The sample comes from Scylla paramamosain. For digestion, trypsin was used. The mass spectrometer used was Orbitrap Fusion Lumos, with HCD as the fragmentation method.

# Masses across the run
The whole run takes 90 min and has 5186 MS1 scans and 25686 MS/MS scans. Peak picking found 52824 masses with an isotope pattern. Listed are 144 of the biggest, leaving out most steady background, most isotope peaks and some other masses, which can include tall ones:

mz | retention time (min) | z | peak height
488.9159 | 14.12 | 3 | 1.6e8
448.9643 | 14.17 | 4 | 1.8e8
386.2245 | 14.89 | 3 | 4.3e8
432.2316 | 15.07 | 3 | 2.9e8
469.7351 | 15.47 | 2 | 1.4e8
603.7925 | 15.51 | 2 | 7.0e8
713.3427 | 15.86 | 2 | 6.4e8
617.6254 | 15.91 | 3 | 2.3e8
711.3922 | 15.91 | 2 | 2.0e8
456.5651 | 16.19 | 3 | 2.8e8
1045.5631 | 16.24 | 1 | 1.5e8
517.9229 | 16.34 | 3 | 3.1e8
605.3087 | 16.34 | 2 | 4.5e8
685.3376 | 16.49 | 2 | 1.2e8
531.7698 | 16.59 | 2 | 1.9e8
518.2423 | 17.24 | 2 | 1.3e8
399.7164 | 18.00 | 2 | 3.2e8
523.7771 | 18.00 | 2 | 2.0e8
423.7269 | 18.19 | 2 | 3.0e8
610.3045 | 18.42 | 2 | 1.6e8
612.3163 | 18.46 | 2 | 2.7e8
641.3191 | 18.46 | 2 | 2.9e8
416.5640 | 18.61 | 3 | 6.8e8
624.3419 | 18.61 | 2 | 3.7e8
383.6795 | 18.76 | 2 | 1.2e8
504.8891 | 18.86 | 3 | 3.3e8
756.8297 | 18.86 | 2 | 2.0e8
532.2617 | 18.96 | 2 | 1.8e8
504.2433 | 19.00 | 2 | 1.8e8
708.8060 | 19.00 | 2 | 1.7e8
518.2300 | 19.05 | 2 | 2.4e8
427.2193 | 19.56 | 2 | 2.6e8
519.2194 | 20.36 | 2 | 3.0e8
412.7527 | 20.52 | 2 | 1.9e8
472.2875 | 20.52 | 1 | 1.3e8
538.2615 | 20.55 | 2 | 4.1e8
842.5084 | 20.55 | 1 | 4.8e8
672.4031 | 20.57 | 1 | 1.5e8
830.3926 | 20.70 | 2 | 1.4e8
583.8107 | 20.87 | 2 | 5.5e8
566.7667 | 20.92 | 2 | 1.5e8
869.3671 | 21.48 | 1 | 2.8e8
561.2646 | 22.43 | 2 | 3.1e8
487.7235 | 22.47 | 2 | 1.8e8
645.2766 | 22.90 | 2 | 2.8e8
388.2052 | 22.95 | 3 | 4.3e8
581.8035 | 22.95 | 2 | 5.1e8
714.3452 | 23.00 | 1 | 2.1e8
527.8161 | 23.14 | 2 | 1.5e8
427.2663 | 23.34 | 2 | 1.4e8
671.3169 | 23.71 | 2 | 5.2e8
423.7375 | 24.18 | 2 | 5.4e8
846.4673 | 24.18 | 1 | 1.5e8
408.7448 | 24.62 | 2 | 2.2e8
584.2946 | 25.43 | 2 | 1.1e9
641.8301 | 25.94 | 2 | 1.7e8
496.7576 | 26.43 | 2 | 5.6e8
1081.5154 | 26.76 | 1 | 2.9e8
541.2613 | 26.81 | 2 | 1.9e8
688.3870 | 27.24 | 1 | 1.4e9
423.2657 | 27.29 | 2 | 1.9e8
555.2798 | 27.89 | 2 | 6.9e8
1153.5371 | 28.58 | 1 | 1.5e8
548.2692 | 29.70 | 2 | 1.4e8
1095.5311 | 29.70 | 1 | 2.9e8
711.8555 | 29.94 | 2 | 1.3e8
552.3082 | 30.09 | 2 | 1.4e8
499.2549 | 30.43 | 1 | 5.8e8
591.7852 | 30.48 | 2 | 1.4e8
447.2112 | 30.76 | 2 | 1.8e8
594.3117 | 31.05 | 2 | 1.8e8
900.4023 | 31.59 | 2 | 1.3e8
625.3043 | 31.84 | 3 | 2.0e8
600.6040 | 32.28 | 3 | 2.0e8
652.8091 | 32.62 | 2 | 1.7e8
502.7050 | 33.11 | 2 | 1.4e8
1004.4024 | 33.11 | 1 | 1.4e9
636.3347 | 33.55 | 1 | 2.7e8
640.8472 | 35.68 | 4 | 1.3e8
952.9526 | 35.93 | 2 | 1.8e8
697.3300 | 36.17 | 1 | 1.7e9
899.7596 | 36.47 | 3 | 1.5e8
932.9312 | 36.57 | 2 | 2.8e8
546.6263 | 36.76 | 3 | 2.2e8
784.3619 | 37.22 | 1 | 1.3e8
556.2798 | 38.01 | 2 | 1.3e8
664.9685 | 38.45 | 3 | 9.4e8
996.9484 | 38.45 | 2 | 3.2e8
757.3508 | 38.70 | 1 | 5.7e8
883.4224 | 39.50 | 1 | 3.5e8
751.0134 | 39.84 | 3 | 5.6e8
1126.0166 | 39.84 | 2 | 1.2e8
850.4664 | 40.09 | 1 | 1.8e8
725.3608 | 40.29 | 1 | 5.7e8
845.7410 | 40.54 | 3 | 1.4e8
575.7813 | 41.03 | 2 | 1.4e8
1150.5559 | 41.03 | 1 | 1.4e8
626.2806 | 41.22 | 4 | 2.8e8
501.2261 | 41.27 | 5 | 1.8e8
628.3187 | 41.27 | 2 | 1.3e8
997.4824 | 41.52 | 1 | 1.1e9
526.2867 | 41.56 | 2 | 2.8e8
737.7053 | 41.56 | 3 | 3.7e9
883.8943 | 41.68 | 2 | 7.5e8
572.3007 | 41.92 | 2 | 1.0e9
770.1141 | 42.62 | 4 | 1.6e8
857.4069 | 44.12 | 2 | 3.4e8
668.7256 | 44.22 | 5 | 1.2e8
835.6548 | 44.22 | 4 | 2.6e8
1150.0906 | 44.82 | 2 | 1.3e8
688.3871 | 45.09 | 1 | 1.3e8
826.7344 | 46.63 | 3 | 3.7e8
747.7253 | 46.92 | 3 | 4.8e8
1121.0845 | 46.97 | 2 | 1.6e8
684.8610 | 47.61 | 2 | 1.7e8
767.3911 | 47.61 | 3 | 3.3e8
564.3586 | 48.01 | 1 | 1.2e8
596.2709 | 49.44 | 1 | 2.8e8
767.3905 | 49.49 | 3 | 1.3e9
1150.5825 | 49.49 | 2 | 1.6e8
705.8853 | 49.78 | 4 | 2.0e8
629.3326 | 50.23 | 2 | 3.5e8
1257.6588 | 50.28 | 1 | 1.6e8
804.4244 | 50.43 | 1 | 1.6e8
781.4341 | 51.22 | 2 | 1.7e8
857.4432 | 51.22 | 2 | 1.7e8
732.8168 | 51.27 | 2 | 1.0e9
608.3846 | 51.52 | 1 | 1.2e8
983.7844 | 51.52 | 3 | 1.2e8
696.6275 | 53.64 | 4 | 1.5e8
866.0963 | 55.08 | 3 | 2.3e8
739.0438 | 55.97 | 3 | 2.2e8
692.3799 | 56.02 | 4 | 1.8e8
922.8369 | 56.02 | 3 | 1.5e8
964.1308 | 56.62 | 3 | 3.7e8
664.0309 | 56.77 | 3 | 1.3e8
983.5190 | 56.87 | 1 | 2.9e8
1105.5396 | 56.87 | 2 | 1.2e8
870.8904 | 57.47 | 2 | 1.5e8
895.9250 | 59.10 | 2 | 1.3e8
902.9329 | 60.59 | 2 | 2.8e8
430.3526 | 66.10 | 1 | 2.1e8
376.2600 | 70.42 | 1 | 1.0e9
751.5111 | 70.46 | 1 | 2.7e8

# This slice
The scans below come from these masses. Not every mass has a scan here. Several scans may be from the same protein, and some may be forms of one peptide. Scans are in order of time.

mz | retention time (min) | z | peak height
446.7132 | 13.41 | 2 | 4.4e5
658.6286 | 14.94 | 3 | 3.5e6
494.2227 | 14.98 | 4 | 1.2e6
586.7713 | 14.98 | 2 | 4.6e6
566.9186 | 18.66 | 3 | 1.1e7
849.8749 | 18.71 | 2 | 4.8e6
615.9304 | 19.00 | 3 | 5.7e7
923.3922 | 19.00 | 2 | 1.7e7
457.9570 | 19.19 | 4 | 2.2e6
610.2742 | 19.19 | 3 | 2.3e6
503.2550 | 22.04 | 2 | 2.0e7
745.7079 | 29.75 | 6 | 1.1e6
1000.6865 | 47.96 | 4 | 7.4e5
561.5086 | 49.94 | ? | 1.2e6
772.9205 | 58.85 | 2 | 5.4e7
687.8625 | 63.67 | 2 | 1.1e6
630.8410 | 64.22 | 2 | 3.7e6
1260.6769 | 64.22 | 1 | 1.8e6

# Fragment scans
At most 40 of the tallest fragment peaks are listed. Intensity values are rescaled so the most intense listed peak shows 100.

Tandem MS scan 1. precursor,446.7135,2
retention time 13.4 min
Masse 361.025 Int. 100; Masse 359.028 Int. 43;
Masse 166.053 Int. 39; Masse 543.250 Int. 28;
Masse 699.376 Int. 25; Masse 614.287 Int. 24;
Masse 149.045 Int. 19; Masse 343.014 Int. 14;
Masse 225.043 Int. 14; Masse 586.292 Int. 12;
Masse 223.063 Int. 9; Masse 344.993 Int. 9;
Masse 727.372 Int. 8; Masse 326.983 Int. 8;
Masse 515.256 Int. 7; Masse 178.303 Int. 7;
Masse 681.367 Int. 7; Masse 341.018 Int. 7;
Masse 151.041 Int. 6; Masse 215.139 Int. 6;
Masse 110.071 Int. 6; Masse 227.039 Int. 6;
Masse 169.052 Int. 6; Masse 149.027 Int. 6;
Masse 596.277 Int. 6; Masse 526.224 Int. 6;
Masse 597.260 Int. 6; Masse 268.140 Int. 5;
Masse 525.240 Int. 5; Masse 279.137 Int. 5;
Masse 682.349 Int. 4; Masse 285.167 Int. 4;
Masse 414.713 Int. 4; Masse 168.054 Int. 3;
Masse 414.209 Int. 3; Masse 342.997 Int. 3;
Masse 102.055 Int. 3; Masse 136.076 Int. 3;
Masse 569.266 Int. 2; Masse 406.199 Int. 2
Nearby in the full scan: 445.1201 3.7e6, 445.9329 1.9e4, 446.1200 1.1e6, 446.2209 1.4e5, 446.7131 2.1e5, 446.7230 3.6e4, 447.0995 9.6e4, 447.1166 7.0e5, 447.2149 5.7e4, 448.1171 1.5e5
Matches:
1) QREEALM[Oxidation] [99%]
Annotation:
- y1, 166.053
- y2, 279.137
- b2, 285.167
- b3, 414.209
- b4, 543.250
- b5, 614.287
- b6, 727.372
- y2-CH4SO, 215.139
- b2-NH3, 268.140
- b4-H2O, 525.240
- b4-NH3, 526.224
- b5-H2O, 596.277
- b5-NH3, 597.260
- a4, 515.256
- a5, 586.292
- a6, 699.376
- precursor-CH4SO²⁺, 414.713
- immonium E, 102.055

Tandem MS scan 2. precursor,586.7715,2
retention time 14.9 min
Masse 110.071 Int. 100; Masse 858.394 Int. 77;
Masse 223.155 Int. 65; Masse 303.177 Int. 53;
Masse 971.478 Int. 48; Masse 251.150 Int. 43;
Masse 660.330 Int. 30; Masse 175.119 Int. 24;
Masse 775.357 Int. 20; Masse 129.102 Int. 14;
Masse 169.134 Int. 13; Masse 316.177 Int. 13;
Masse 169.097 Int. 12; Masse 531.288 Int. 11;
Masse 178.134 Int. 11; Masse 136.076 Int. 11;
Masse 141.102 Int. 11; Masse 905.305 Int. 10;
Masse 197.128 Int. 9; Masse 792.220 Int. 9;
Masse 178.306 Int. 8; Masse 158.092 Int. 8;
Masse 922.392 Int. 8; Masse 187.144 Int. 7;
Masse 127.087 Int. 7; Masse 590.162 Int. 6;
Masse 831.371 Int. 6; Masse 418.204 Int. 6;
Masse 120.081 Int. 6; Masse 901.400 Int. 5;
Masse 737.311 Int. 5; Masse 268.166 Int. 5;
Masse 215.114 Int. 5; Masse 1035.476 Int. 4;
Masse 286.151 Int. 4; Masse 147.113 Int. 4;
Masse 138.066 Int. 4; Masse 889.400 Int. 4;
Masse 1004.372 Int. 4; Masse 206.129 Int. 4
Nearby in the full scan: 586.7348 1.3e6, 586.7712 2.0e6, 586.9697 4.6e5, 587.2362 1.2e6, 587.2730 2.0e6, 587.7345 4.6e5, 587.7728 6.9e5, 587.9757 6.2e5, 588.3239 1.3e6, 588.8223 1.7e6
Matches:
1) HLM[Oxidation]DELDAGR [99%]
Annotation:
- y1, 175.119
- y3, 303.177
- y4, 418.204
- y5, 531.288
- y6, 660.330
- y7, 775.357
- y8, 922.392
- y9, 1035.476
- b2, 251.150
- y1-NH3, 158.092
- y2-NH3, 215.114
- y3-NH3, 286.151
- y8-CH4SO, 858.394
- y9-CH4SO, 971.478
- a2, 223.155
- immonium H, 110.071

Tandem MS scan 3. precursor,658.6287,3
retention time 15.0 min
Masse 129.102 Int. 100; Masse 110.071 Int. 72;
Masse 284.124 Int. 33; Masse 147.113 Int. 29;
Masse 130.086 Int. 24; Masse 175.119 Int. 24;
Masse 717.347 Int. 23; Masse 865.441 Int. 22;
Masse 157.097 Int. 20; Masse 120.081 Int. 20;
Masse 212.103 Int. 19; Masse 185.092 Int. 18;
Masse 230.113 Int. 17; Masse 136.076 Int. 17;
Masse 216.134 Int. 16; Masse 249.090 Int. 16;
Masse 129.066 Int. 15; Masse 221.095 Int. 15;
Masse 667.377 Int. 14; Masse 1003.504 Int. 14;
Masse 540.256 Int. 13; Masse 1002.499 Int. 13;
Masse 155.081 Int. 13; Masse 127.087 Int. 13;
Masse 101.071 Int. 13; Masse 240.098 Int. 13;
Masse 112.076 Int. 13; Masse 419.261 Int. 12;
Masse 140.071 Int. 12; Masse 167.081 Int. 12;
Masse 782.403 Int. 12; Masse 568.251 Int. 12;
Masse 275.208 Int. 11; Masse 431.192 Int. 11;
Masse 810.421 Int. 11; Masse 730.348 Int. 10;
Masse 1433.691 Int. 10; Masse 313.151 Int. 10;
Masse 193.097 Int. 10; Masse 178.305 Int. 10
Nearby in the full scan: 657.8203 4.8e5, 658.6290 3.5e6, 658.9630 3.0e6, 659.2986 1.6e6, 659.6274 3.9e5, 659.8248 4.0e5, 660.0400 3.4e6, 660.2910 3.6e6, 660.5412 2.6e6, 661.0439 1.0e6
Matches:
1) M[Oxidation]TQTPGEFHM[Oxidation]DFTGSKK [90%]
Annotation:
- y1, 147.113
- y2, 275.208
- y4, 419.261
- y6, 667.377
- y7, 782.403
- b2, 249.090
- y1-H2O, 129.102
- y1-NH3, 130.086
- y8-CH4SO, 865.441
- y9-CH4SO, 1002.499
- b2-CH4SO, 185.092
- b3-CH4SO, 313.151
- a2, 221.095
- internal-PGE, 284.124
- internal-PGEF, 431.192
- internal-PGEFH, 568.251
- immonium Q, 101.071
- immonium H, 110.071
- immonium F, 120.081
- y9-CH4SO isotope, 1003.504

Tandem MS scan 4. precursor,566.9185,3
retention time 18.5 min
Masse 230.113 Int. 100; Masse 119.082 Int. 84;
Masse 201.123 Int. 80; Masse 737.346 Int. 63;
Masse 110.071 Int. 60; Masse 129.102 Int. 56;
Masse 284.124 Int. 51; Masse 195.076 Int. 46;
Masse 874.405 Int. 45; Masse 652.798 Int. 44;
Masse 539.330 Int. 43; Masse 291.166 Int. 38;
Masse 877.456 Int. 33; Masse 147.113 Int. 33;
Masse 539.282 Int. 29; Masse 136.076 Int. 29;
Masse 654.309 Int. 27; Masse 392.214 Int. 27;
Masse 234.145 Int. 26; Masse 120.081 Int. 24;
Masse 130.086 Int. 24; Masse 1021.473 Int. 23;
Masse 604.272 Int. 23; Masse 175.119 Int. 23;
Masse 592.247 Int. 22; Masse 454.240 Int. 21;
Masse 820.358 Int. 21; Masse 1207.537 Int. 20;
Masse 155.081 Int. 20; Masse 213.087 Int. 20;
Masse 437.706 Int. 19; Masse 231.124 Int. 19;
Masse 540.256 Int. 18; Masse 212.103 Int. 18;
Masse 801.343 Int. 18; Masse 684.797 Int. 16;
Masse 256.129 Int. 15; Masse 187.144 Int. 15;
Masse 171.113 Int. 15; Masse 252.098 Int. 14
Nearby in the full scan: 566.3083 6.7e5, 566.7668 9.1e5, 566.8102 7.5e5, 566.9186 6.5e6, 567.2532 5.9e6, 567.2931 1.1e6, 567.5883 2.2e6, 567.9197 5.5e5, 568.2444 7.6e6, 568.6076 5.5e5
Matches:
1) TQTPGEFHM[Oxidation]DFTGSK [99%]
Annotation:
- y1, 147.113
- y2, 234.145
- y3, 291.166
- y4, 392.214
- y5, 539.282
- y6, 654.309
- y7, 801.343
- y12²⁺, 684.797
- b2, 230.113
- y1-H2O, 129.102
- y1-NH3, 130.086
- y7-CH4SO, 737.346
- y8-CH4SO, 874.405
- y9-CH4SO, 1021.473
- y11-CH4SO, 1207.537
- y12-CH4SO²⁺, 652.798
- b2-H2O, 212.103
- b2-NH3, 213.087
- internal-TPG, 256.129
- internal-PGE, 284.124
- immonium H, 110.071
- immonium F, 120.081

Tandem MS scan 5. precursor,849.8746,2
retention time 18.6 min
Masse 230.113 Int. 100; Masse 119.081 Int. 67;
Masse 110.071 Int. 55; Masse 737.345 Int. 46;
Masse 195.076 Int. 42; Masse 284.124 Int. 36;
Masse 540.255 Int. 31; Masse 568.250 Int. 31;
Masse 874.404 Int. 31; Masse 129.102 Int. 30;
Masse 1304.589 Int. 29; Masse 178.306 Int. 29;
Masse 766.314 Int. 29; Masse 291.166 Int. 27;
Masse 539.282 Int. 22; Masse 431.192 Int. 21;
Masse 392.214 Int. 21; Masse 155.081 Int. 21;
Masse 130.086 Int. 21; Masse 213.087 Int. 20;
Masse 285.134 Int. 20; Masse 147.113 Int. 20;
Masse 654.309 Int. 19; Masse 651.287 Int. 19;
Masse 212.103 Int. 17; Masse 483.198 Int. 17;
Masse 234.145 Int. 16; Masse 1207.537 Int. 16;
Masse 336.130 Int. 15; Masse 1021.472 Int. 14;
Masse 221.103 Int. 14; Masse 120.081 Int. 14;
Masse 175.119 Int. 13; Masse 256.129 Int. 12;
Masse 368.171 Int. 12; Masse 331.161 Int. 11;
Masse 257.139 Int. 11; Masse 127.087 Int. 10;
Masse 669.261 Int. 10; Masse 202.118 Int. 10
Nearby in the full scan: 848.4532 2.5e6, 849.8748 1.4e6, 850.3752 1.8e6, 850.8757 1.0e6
The same neutral mass as scan 4, in a different charge state and at about the same time. The peaks in common include scan 4's b2, y1, y2, y3, y4, y5 and y6.
Matches:
1) TQTPGEFHM[Oxidation]DFTGSK [98%]
Annotation:
- y1, 147.113
- y2, 234.145
- y3, 291.166
- y4, 392.214
- y5, 539.282
- y6, 654.309
- b2, 230.113
- b3, 331.161
- y1-H2O, 129.102
- y1-NH3, 130.086
- y7-CH4SO, 737.345
- y8-CH4SO, 874.404
- y9-CH4SO, 1021.472
- y11-CH4SO, 1207.537
- y12-CH4SO, 1304.589
- b2-H2O, 212.103
- b2-NH3, 213.087
- a2, 202.118
- internal-TPG, 256.129
- internal-PGE, 284.124
- internal-PGEF, 431.192
- internal-PGEFH, 568.250
- immonium H, 110.071
- immonium F, 120.081

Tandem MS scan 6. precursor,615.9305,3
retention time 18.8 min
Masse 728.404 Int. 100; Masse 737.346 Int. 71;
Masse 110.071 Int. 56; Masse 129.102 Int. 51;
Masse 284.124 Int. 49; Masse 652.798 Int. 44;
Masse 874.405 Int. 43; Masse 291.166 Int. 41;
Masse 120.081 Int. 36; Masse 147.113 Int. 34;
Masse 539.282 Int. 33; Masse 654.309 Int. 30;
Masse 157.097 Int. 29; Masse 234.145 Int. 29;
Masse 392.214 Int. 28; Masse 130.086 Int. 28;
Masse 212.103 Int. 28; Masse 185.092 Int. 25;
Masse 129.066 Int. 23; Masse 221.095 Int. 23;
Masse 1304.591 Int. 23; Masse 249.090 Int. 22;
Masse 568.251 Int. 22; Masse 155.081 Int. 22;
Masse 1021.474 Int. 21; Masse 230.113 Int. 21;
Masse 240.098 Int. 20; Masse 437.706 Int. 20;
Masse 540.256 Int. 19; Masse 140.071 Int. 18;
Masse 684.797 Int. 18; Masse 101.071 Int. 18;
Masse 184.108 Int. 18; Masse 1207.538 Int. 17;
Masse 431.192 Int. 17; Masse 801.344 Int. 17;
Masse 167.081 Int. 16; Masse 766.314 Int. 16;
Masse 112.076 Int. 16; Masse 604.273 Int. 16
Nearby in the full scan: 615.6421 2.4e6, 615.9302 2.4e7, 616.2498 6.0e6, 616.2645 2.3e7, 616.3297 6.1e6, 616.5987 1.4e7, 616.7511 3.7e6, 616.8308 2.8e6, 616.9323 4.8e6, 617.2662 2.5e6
Compared with scan 3, the neutral mass is about 128.09 Da lighter. The peaks in common include scan 3's b2 and y1. Shifted by that mass: that scan's y4 to 291.166 (y3 here), y6 to 539.282 (y5 here), y7 to 654.309 (y6 here).
Matches:
1) M[Oxidation]TQTPGEFHM[Oxidation]DFTGSK [99%]
Annotation:
- y1, 147.113
- y2, 234.145
- y3, 291.166
- y4, 392.214
- y5, 539.282
- y6, 654.309
- y7, 801.344
- y12²⁺, 684.797
- b2, 249.090
- y1-H2O, 129.102
- y1-NH3, 130.086
- y7-CH4SO, 737.346
- y8-CH4SO, 874.405
- y9-CH4SO, 1021.474
- y11-CH4SO, 1207.538
- y12-CH4SO, 1304.591
- y12-CH4SO²⁺, 652.798
- b2-CH4SO, 185.092
- a2, 221.095
- internal-PGE, 284.124
- internal-PGEF, 431.192
- internal-PGEFH, 568.251
- immonium Q, 101.071
- immonium H, 110.071
- immonium F, 120.081

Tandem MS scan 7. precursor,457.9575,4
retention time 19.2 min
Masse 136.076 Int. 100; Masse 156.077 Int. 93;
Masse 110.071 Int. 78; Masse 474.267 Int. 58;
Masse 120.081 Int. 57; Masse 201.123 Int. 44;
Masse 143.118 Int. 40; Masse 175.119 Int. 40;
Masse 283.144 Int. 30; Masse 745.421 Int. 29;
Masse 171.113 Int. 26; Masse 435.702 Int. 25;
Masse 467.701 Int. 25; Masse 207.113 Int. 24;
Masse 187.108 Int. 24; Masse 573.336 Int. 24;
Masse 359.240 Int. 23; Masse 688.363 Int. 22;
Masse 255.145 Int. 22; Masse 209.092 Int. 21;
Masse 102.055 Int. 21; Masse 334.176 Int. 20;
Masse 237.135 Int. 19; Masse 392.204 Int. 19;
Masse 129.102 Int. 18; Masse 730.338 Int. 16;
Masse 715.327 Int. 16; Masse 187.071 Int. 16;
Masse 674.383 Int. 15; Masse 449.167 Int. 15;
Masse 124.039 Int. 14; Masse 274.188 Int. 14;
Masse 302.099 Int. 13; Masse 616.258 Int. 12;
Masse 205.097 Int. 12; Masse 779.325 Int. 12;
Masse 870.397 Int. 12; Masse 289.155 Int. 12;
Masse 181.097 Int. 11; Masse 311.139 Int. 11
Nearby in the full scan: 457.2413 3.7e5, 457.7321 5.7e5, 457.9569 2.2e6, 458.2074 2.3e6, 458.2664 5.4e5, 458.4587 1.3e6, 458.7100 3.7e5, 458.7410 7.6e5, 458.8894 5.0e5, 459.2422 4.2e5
Matches:
1) VAYFGEDIGM[Oxidation]NSHHVH [90%]
Annotation:
- y1, 156.077
- y2, 255.145
- y3, 392.204
- y6, 730.338
- y8²⁺, 467.701
- b2, 171.113
- b3, 334.176
- y2-H2O, 237.135
- y8-CH4SO, 870.397
- y8-CH4SO²⁺, 435.702
- b14-NH3²⁺, 779.325
- a2, 143.118
- internal-GE, 187.071
- internal-FG, 205.097
- internal-YF-CO, 283.144
- internal-GED, 302.099
- internal-YF, 311.139
- internal-FGED, 449.167
- immonium E, 102.055
- immonium H, 110.071
- immonium F, 120.081
- immonium Y, 136.076

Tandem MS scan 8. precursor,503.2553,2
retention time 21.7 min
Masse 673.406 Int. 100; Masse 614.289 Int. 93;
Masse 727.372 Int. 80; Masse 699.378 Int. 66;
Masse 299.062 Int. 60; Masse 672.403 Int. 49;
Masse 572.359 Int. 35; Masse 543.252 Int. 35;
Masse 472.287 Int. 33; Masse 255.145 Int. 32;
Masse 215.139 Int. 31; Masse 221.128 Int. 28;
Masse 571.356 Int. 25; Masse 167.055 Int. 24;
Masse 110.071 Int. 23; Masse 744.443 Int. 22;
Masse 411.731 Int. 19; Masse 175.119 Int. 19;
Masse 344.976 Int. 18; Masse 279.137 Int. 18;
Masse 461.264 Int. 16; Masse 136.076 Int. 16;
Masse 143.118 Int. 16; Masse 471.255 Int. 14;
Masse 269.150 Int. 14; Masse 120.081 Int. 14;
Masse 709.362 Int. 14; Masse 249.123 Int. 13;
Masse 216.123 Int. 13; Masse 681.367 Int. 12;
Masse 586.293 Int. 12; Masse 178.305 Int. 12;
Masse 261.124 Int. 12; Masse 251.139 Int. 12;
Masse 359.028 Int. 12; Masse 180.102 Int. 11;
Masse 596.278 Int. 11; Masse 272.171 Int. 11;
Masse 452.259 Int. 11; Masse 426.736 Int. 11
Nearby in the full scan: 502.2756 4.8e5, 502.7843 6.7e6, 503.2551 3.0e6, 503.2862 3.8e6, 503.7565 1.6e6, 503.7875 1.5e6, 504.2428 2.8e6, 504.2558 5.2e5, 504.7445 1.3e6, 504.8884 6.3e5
Compared with scan 1, the neutral mass is about 113.08 Da heavier. Recurring here: scan 1's b4, b5 and b6. Moved by the same mass: scan 1's y1 to 279.137 (y2 here).
Matches:
1) QREEALM[Oxidation]L [60%]
Annotation:
- y2, 279.137
- b4, 543.252
- b5, 614.289
- b6, 727.372
- y2-CH4SO, 215.139
- b5-H2O, 596.278
- b6-H2O, 709.362
- a5, 586.293
- a6, 699.378
- precursor-CH4SO²⁺, 471.255

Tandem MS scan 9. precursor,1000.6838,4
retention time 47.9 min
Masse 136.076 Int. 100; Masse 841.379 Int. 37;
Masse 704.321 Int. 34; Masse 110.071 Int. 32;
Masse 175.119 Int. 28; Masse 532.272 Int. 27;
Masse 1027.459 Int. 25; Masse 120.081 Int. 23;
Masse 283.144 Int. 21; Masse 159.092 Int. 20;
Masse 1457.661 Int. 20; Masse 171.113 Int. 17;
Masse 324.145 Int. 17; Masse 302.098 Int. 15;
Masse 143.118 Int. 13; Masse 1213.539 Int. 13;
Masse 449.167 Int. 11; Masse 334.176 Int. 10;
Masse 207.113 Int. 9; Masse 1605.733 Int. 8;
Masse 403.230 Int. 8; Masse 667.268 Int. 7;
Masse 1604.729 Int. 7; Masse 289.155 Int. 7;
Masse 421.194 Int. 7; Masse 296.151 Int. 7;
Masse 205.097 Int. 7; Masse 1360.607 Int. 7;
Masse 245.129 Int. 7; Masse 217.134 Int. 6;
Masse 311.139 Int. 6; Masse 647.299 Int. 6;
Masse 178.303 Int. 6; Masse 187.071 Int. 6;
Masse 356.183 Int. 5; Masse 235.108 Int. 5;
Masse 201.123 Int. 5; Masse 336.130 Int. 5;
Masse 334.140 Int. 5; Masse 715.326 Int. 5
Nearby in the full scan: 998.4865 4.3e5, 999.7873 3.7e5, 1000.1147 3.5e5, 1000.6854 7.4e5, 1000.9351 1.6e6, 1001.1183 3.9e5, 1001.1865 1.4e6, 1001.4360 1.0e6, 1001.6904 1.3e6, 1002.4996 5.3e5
Matches:
1) VAYFGEDIGM[Oxidation]NSHHVHWHM[Oxidation]DFPFWWHGDEIDR [85%]
Annotation:
- y1, 175.119
- y3, 403.230
- y4, 532.272
- y5, 647.299
- y6, 704.321
- y7, 841.379
- y7²⁺, 421.194
- y8, 1027.459
- y10, 1360.607
- y11, 1457.661
- y12, 1604.729
- b2, 171.113
- b3, 334.176
- a2, 143.118
- internal-GE, 187.071
- internal-FG, 205.097
- internal-AY-CO, 207.113
- internal-FP-CO, 217.134
- internal-AY, 235.108
- internal-FP, 245.129
- internal-YF-CO, 283.144
- internal-HW-CO, 296.151
- internal-GED, 302.098
- internal-YF, 311.139
- internal-HW, 324.145
- internal-FGE, 334.140
- internal-FGED, 449.167
- immonium H, 110.071
- immonium F, 120.081
- immonium Y, 136.076
- immonium W, 159.092
- y12 isotope, 1605.733

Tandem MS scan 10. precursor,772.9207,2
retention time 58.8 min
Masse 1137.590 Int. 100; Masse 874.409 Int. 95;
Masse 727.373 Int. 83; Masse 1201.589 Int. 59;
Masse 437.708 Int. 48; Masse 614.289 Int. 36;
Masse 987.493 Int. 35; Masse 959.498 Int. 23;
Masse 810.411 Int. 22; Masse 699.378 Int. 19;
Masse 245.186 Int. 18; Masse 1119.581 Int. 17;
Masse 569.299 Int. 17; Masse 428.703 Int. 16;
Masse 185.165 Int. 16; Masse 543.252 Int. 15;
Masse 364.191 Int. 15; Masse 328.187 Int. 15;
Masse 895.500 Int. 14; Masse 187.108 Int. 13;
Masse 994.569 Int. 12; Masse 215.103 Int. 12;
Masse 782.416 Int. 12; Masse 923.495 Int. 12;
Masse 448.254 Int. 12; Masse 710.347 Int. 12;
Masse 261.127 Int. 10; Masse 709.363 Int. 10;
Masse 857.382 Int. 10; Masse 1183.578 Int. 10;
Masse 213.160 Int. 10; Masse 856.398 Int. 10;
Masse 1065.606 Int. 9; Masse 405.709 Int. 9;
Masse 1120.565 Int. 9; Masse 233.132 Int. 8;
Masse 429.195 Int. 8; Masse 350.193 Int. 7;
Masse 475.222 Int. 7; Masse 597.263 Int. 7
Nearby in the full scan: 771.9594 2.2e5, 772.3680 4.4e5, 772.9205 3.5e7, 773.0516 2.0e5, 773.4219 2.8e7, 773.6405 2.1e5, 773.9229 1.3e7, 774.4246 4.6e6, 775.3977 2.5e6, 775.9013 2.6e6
Against scan 1, this peptide measures about 652.41 Da heavier. Shared peaks include that scan's b4, b5 and b6.
Matches:
1) QREEALM[Oxidation]LVDVLL [99%]
Annotation:
- y2, 245.186
- b4, 543.252
- b5, 614.289
- b6, 727.373
- b6²⁺, 364.191
- b7, 874.409
- b7²⁺, 437.708
- b8, 987.493
- b10, 1201.589
- b5-NH3, 597.263
- b6-H2O, 709.363
- b6-NH3, 710.347
- b7-CH4SO, 810.411
- b7-H2O, 856.398
- b7-NH3, 857.382
- b7-H2O²⁺, 428.703
- b7-NH3²⁺, 429.195
- b8-CH4SO, 923.495
- b10-CH4SO, 1137.590
- b10-H2O, 1183.578
- a6, 699.378
- a8, 959.498
- internal-LV-CO, 185.165
- internal-VD-CO, 187.108
- internal-LV, 213.160
- internal-VD, 215.103
- internal-LM[Oxidation]-CO, 233.132
- internal-LM[Oxidation], 261.127
- internal-LVD, 328.187
- internal-M[Oxidation]LVD, 475.222

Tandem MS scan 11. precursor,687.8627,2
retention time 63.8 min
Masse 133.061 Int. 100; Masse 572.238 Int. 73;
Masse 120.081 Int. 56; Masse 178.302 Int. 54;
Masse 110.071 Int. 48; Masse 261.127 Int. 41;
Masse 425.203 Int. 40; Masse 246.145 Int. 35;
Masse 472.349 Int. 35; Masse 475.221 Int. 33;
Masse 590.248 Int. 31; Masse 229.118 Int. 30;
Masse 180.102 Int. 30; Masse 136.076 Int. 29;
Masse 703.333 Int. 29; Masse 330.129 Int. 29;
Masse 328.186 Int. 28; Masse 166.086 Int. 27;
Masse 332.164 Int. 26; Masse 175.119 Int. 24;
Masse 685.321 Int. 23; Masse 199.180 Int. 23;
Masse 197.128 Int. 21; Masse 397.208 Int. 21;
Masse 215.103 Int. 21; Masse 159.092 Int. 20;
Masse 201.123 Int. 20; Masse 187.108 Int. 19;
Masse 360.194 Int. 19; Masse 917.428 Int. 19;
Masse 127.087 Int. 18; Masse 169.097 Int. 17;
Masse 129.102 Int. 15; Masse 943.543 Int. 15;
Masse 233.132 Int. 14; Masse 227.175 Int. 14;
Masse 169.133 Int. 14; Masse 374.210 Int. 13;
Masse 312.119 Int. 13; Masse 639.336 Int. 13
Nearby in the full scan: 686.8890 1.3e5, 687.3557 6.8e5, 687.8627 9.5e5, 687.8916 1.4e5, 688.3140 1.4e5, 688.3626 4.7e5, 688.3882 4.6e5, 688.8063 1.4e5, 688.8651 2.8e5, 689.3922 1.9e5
Matches:
1) EEALM[Oxidation]LVDVLLN [99%]
Annotation:
- y1, 133.061
- y2, 246.145
- b3, 330.129
- b5, 590.248
- b6, 703.333
- b8, 917.428
- y2-NH3, 229.118
- b3-H2O, 312.119
- b4-H2O, 425.203
- b5-H2O, 572.238
- b6-CH4SO, 639.336
- b6-H2O, 685.321
- internal-LVD, 328.186
- internal-ALM[Oxidation], 332.164
- internal-M[Oxidation]LV, 360.194
- internal-LM[Oxidation]L, 374.210
- internal-M[Oxidation]LVD, 475.221

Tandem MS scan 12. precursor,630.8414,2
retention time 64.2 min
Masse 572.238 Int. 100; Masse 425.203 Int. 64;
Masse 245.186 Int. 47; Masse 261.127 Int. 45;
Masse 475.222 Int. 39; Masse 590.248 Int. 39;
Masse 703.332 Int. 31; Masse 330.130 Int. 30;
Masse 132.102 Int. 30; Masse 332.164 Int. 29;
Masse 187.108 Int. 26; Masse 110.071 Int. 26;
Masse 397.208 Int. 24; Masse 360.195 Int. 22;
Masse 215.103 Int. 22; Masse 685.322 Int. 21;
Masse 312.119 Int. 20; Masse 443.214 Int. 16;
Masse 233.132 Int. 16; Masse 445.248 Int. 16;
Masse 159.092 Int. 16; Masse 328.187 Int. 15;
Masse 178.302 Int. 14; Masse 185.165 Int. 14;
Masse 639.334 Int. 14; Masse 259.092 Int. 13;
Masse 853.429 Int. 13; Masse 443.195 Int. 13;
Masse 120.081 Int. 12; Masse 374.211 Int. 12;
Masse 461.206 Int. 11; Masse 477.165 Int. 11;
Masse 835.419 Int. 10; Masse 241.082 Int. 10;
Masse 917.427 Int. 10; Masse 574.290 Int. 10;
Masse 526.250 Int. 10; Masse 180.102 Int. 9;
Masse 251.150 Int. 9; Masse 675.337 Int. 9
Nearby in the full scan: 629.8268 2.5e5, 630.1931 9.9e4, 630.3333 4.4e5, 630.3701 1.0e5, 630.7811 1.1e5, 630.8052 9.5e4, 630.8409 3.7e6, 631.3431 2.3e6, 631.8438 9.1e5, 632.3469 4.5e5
Relative to scan 11, this peptide measures about 114.04 Da lighter. The peaks in common include that scan's b3, b5, b6 and b8. Shifted by that mass: that scan's y2 to 132.102 (y1 here).
Matches:
1) EEALM[Oxidation]LVDVLL [99%]
Annotation:
- y1, 132.102
- y2, 245.186
- b2, 259.092
- b3, 330.130
- b4, 443.214
- b5, 590.248
- b6, 703.332
- b8, 917.427
- b2-H2O, 241.082
- b3-H2O, 312.119
- b4-H2O, 425.203
- b5-CH4SO, 526.250
- b5-H2O, 572.238
- b6-CH4SO, 639.334
- b6-H2O, 685.322
- b8-CH4SO, 853.429
- a6, 675.337
- internal-VD-CO, 187.108
- internal-VD, 215.103
- internal-LM[Oxidation]-CO, 233.132
- internal-LM[Oxidation], 261.127
- internal-LVD, 328.187
- internal-ALM[Oxidation], 332.164
- internal-M[Oxidation]LV, 360.195
- internal-LM[Oxidation]L, 374.211
- internal-ALM[Oxidation]L, 445.248
- internal-EALM[Oxidation], 461.206
- internal-M[Oxidation]LVD, 475.222

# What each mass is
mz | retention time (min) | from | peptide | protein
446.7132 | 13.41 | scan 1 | QREEALM[Oxidation] | Tyrosinase copper-binding domain-containing protein (A0AAW0UDF1)
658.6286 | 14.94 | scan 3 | M[Oxidation]TQTPGEFHM[Oxidation]DFTGSKK | Tyrosinase copper-binding domain-containing protein (A0AAW0UDF1)
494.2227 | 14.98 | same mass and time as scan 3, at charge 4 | M[Oxidation]TQTPGEFHM[Oxidation]DFTGSKK | Tyrosinase copper-binding domain-containing protein (A0AAW0UDF1)
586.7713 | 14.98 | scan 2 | HLM[Oxidation]DELDAGR | Tyrosinase copper-binding domain-containing protein (A0AAW0UDF1)
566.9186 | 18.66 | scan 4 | TQTPGEFHM[Oxidation]DFTGSK | Tyrosinase copper-binding domain-containing protein (A0AAW0UDF1)
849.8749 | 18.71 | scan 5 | TQTPGEFHM[Oxidation]DFTGSK | Tyrosinase copper-binding domain-containing protein (A0AAW0UDF1)
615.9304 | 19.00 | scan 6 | M[Oxidation]TQTPGEFHM[Oxidation]DFTGSK | Tyrosinase copper-binding domain-containing protein (A0AAW0UDF1)
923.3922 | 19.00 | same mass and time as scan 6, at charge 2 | M[Oxidation]TQTPGEFHM[Oxidation]DFTGSK | Tyrosinase copper-binding domain-containing protein (A0AAW0UDF1)
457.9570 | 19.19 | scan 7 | VAYFGEDIGM[Oxidation]NSHHVH | Tyrosinase copper-binding domain-containing protein (A0AAW0UDF1)
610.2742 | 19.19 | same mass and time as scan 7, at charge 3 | VAYFGEDIGM[Oxidation]NSHHVH | Tyrosinase copper-binding domain-containing protein (A0AAW0UDF1)
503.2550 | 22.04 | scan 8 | QREEALM[Oxidation]L (uncertain) | Tyrosinase copper-binding domain-containing protein (A0AAW0UDF1), if the peptide is right
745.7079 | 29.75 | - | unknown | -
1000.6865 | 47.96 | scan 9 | VAYFGEDIGM[Oxidation]NSHHVHWHM[Oxidation]DFPFWWHGDEIDR | Tyrosinase copper-binding domain-containing protein (A0AAW0UDF1)
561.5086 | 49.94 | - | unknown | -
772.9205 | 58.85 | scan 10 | QREEALM[Oxidation]LVDVLL | Tyrosinase copper-binding domain-containing protein (A0AAW0UDF1)
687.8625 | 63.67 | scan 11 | EEALM[Oxidation]LVDVLLN | Tyrosinase copper-binding domain-containing protein (A0AAW0UDF1)
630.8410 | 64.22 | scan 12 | EEALM[Oxidation]LVDVLL | Tyrosinase copper-binding domain-containing protein (A0AAW0UDF1)
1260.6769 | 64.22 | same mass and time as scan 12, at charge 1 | EEALM[Oxidation]LVDVLL | Tyrosinase copper-binding domain-containing protein (A0AAW0UDF1)

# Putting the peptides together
- Scans 1, 2, 3, 4, 5, 6, 7, 9, 10, 11 and 12: 10 peptides of Tyrosinase copper-binding domain-containing protein (O3P69_004988, A0AAW0UDF1). These scans cover residues 71-80, 95-108, 175-191 and 197-228 of its 834 residues. Scan 8 may belong here too.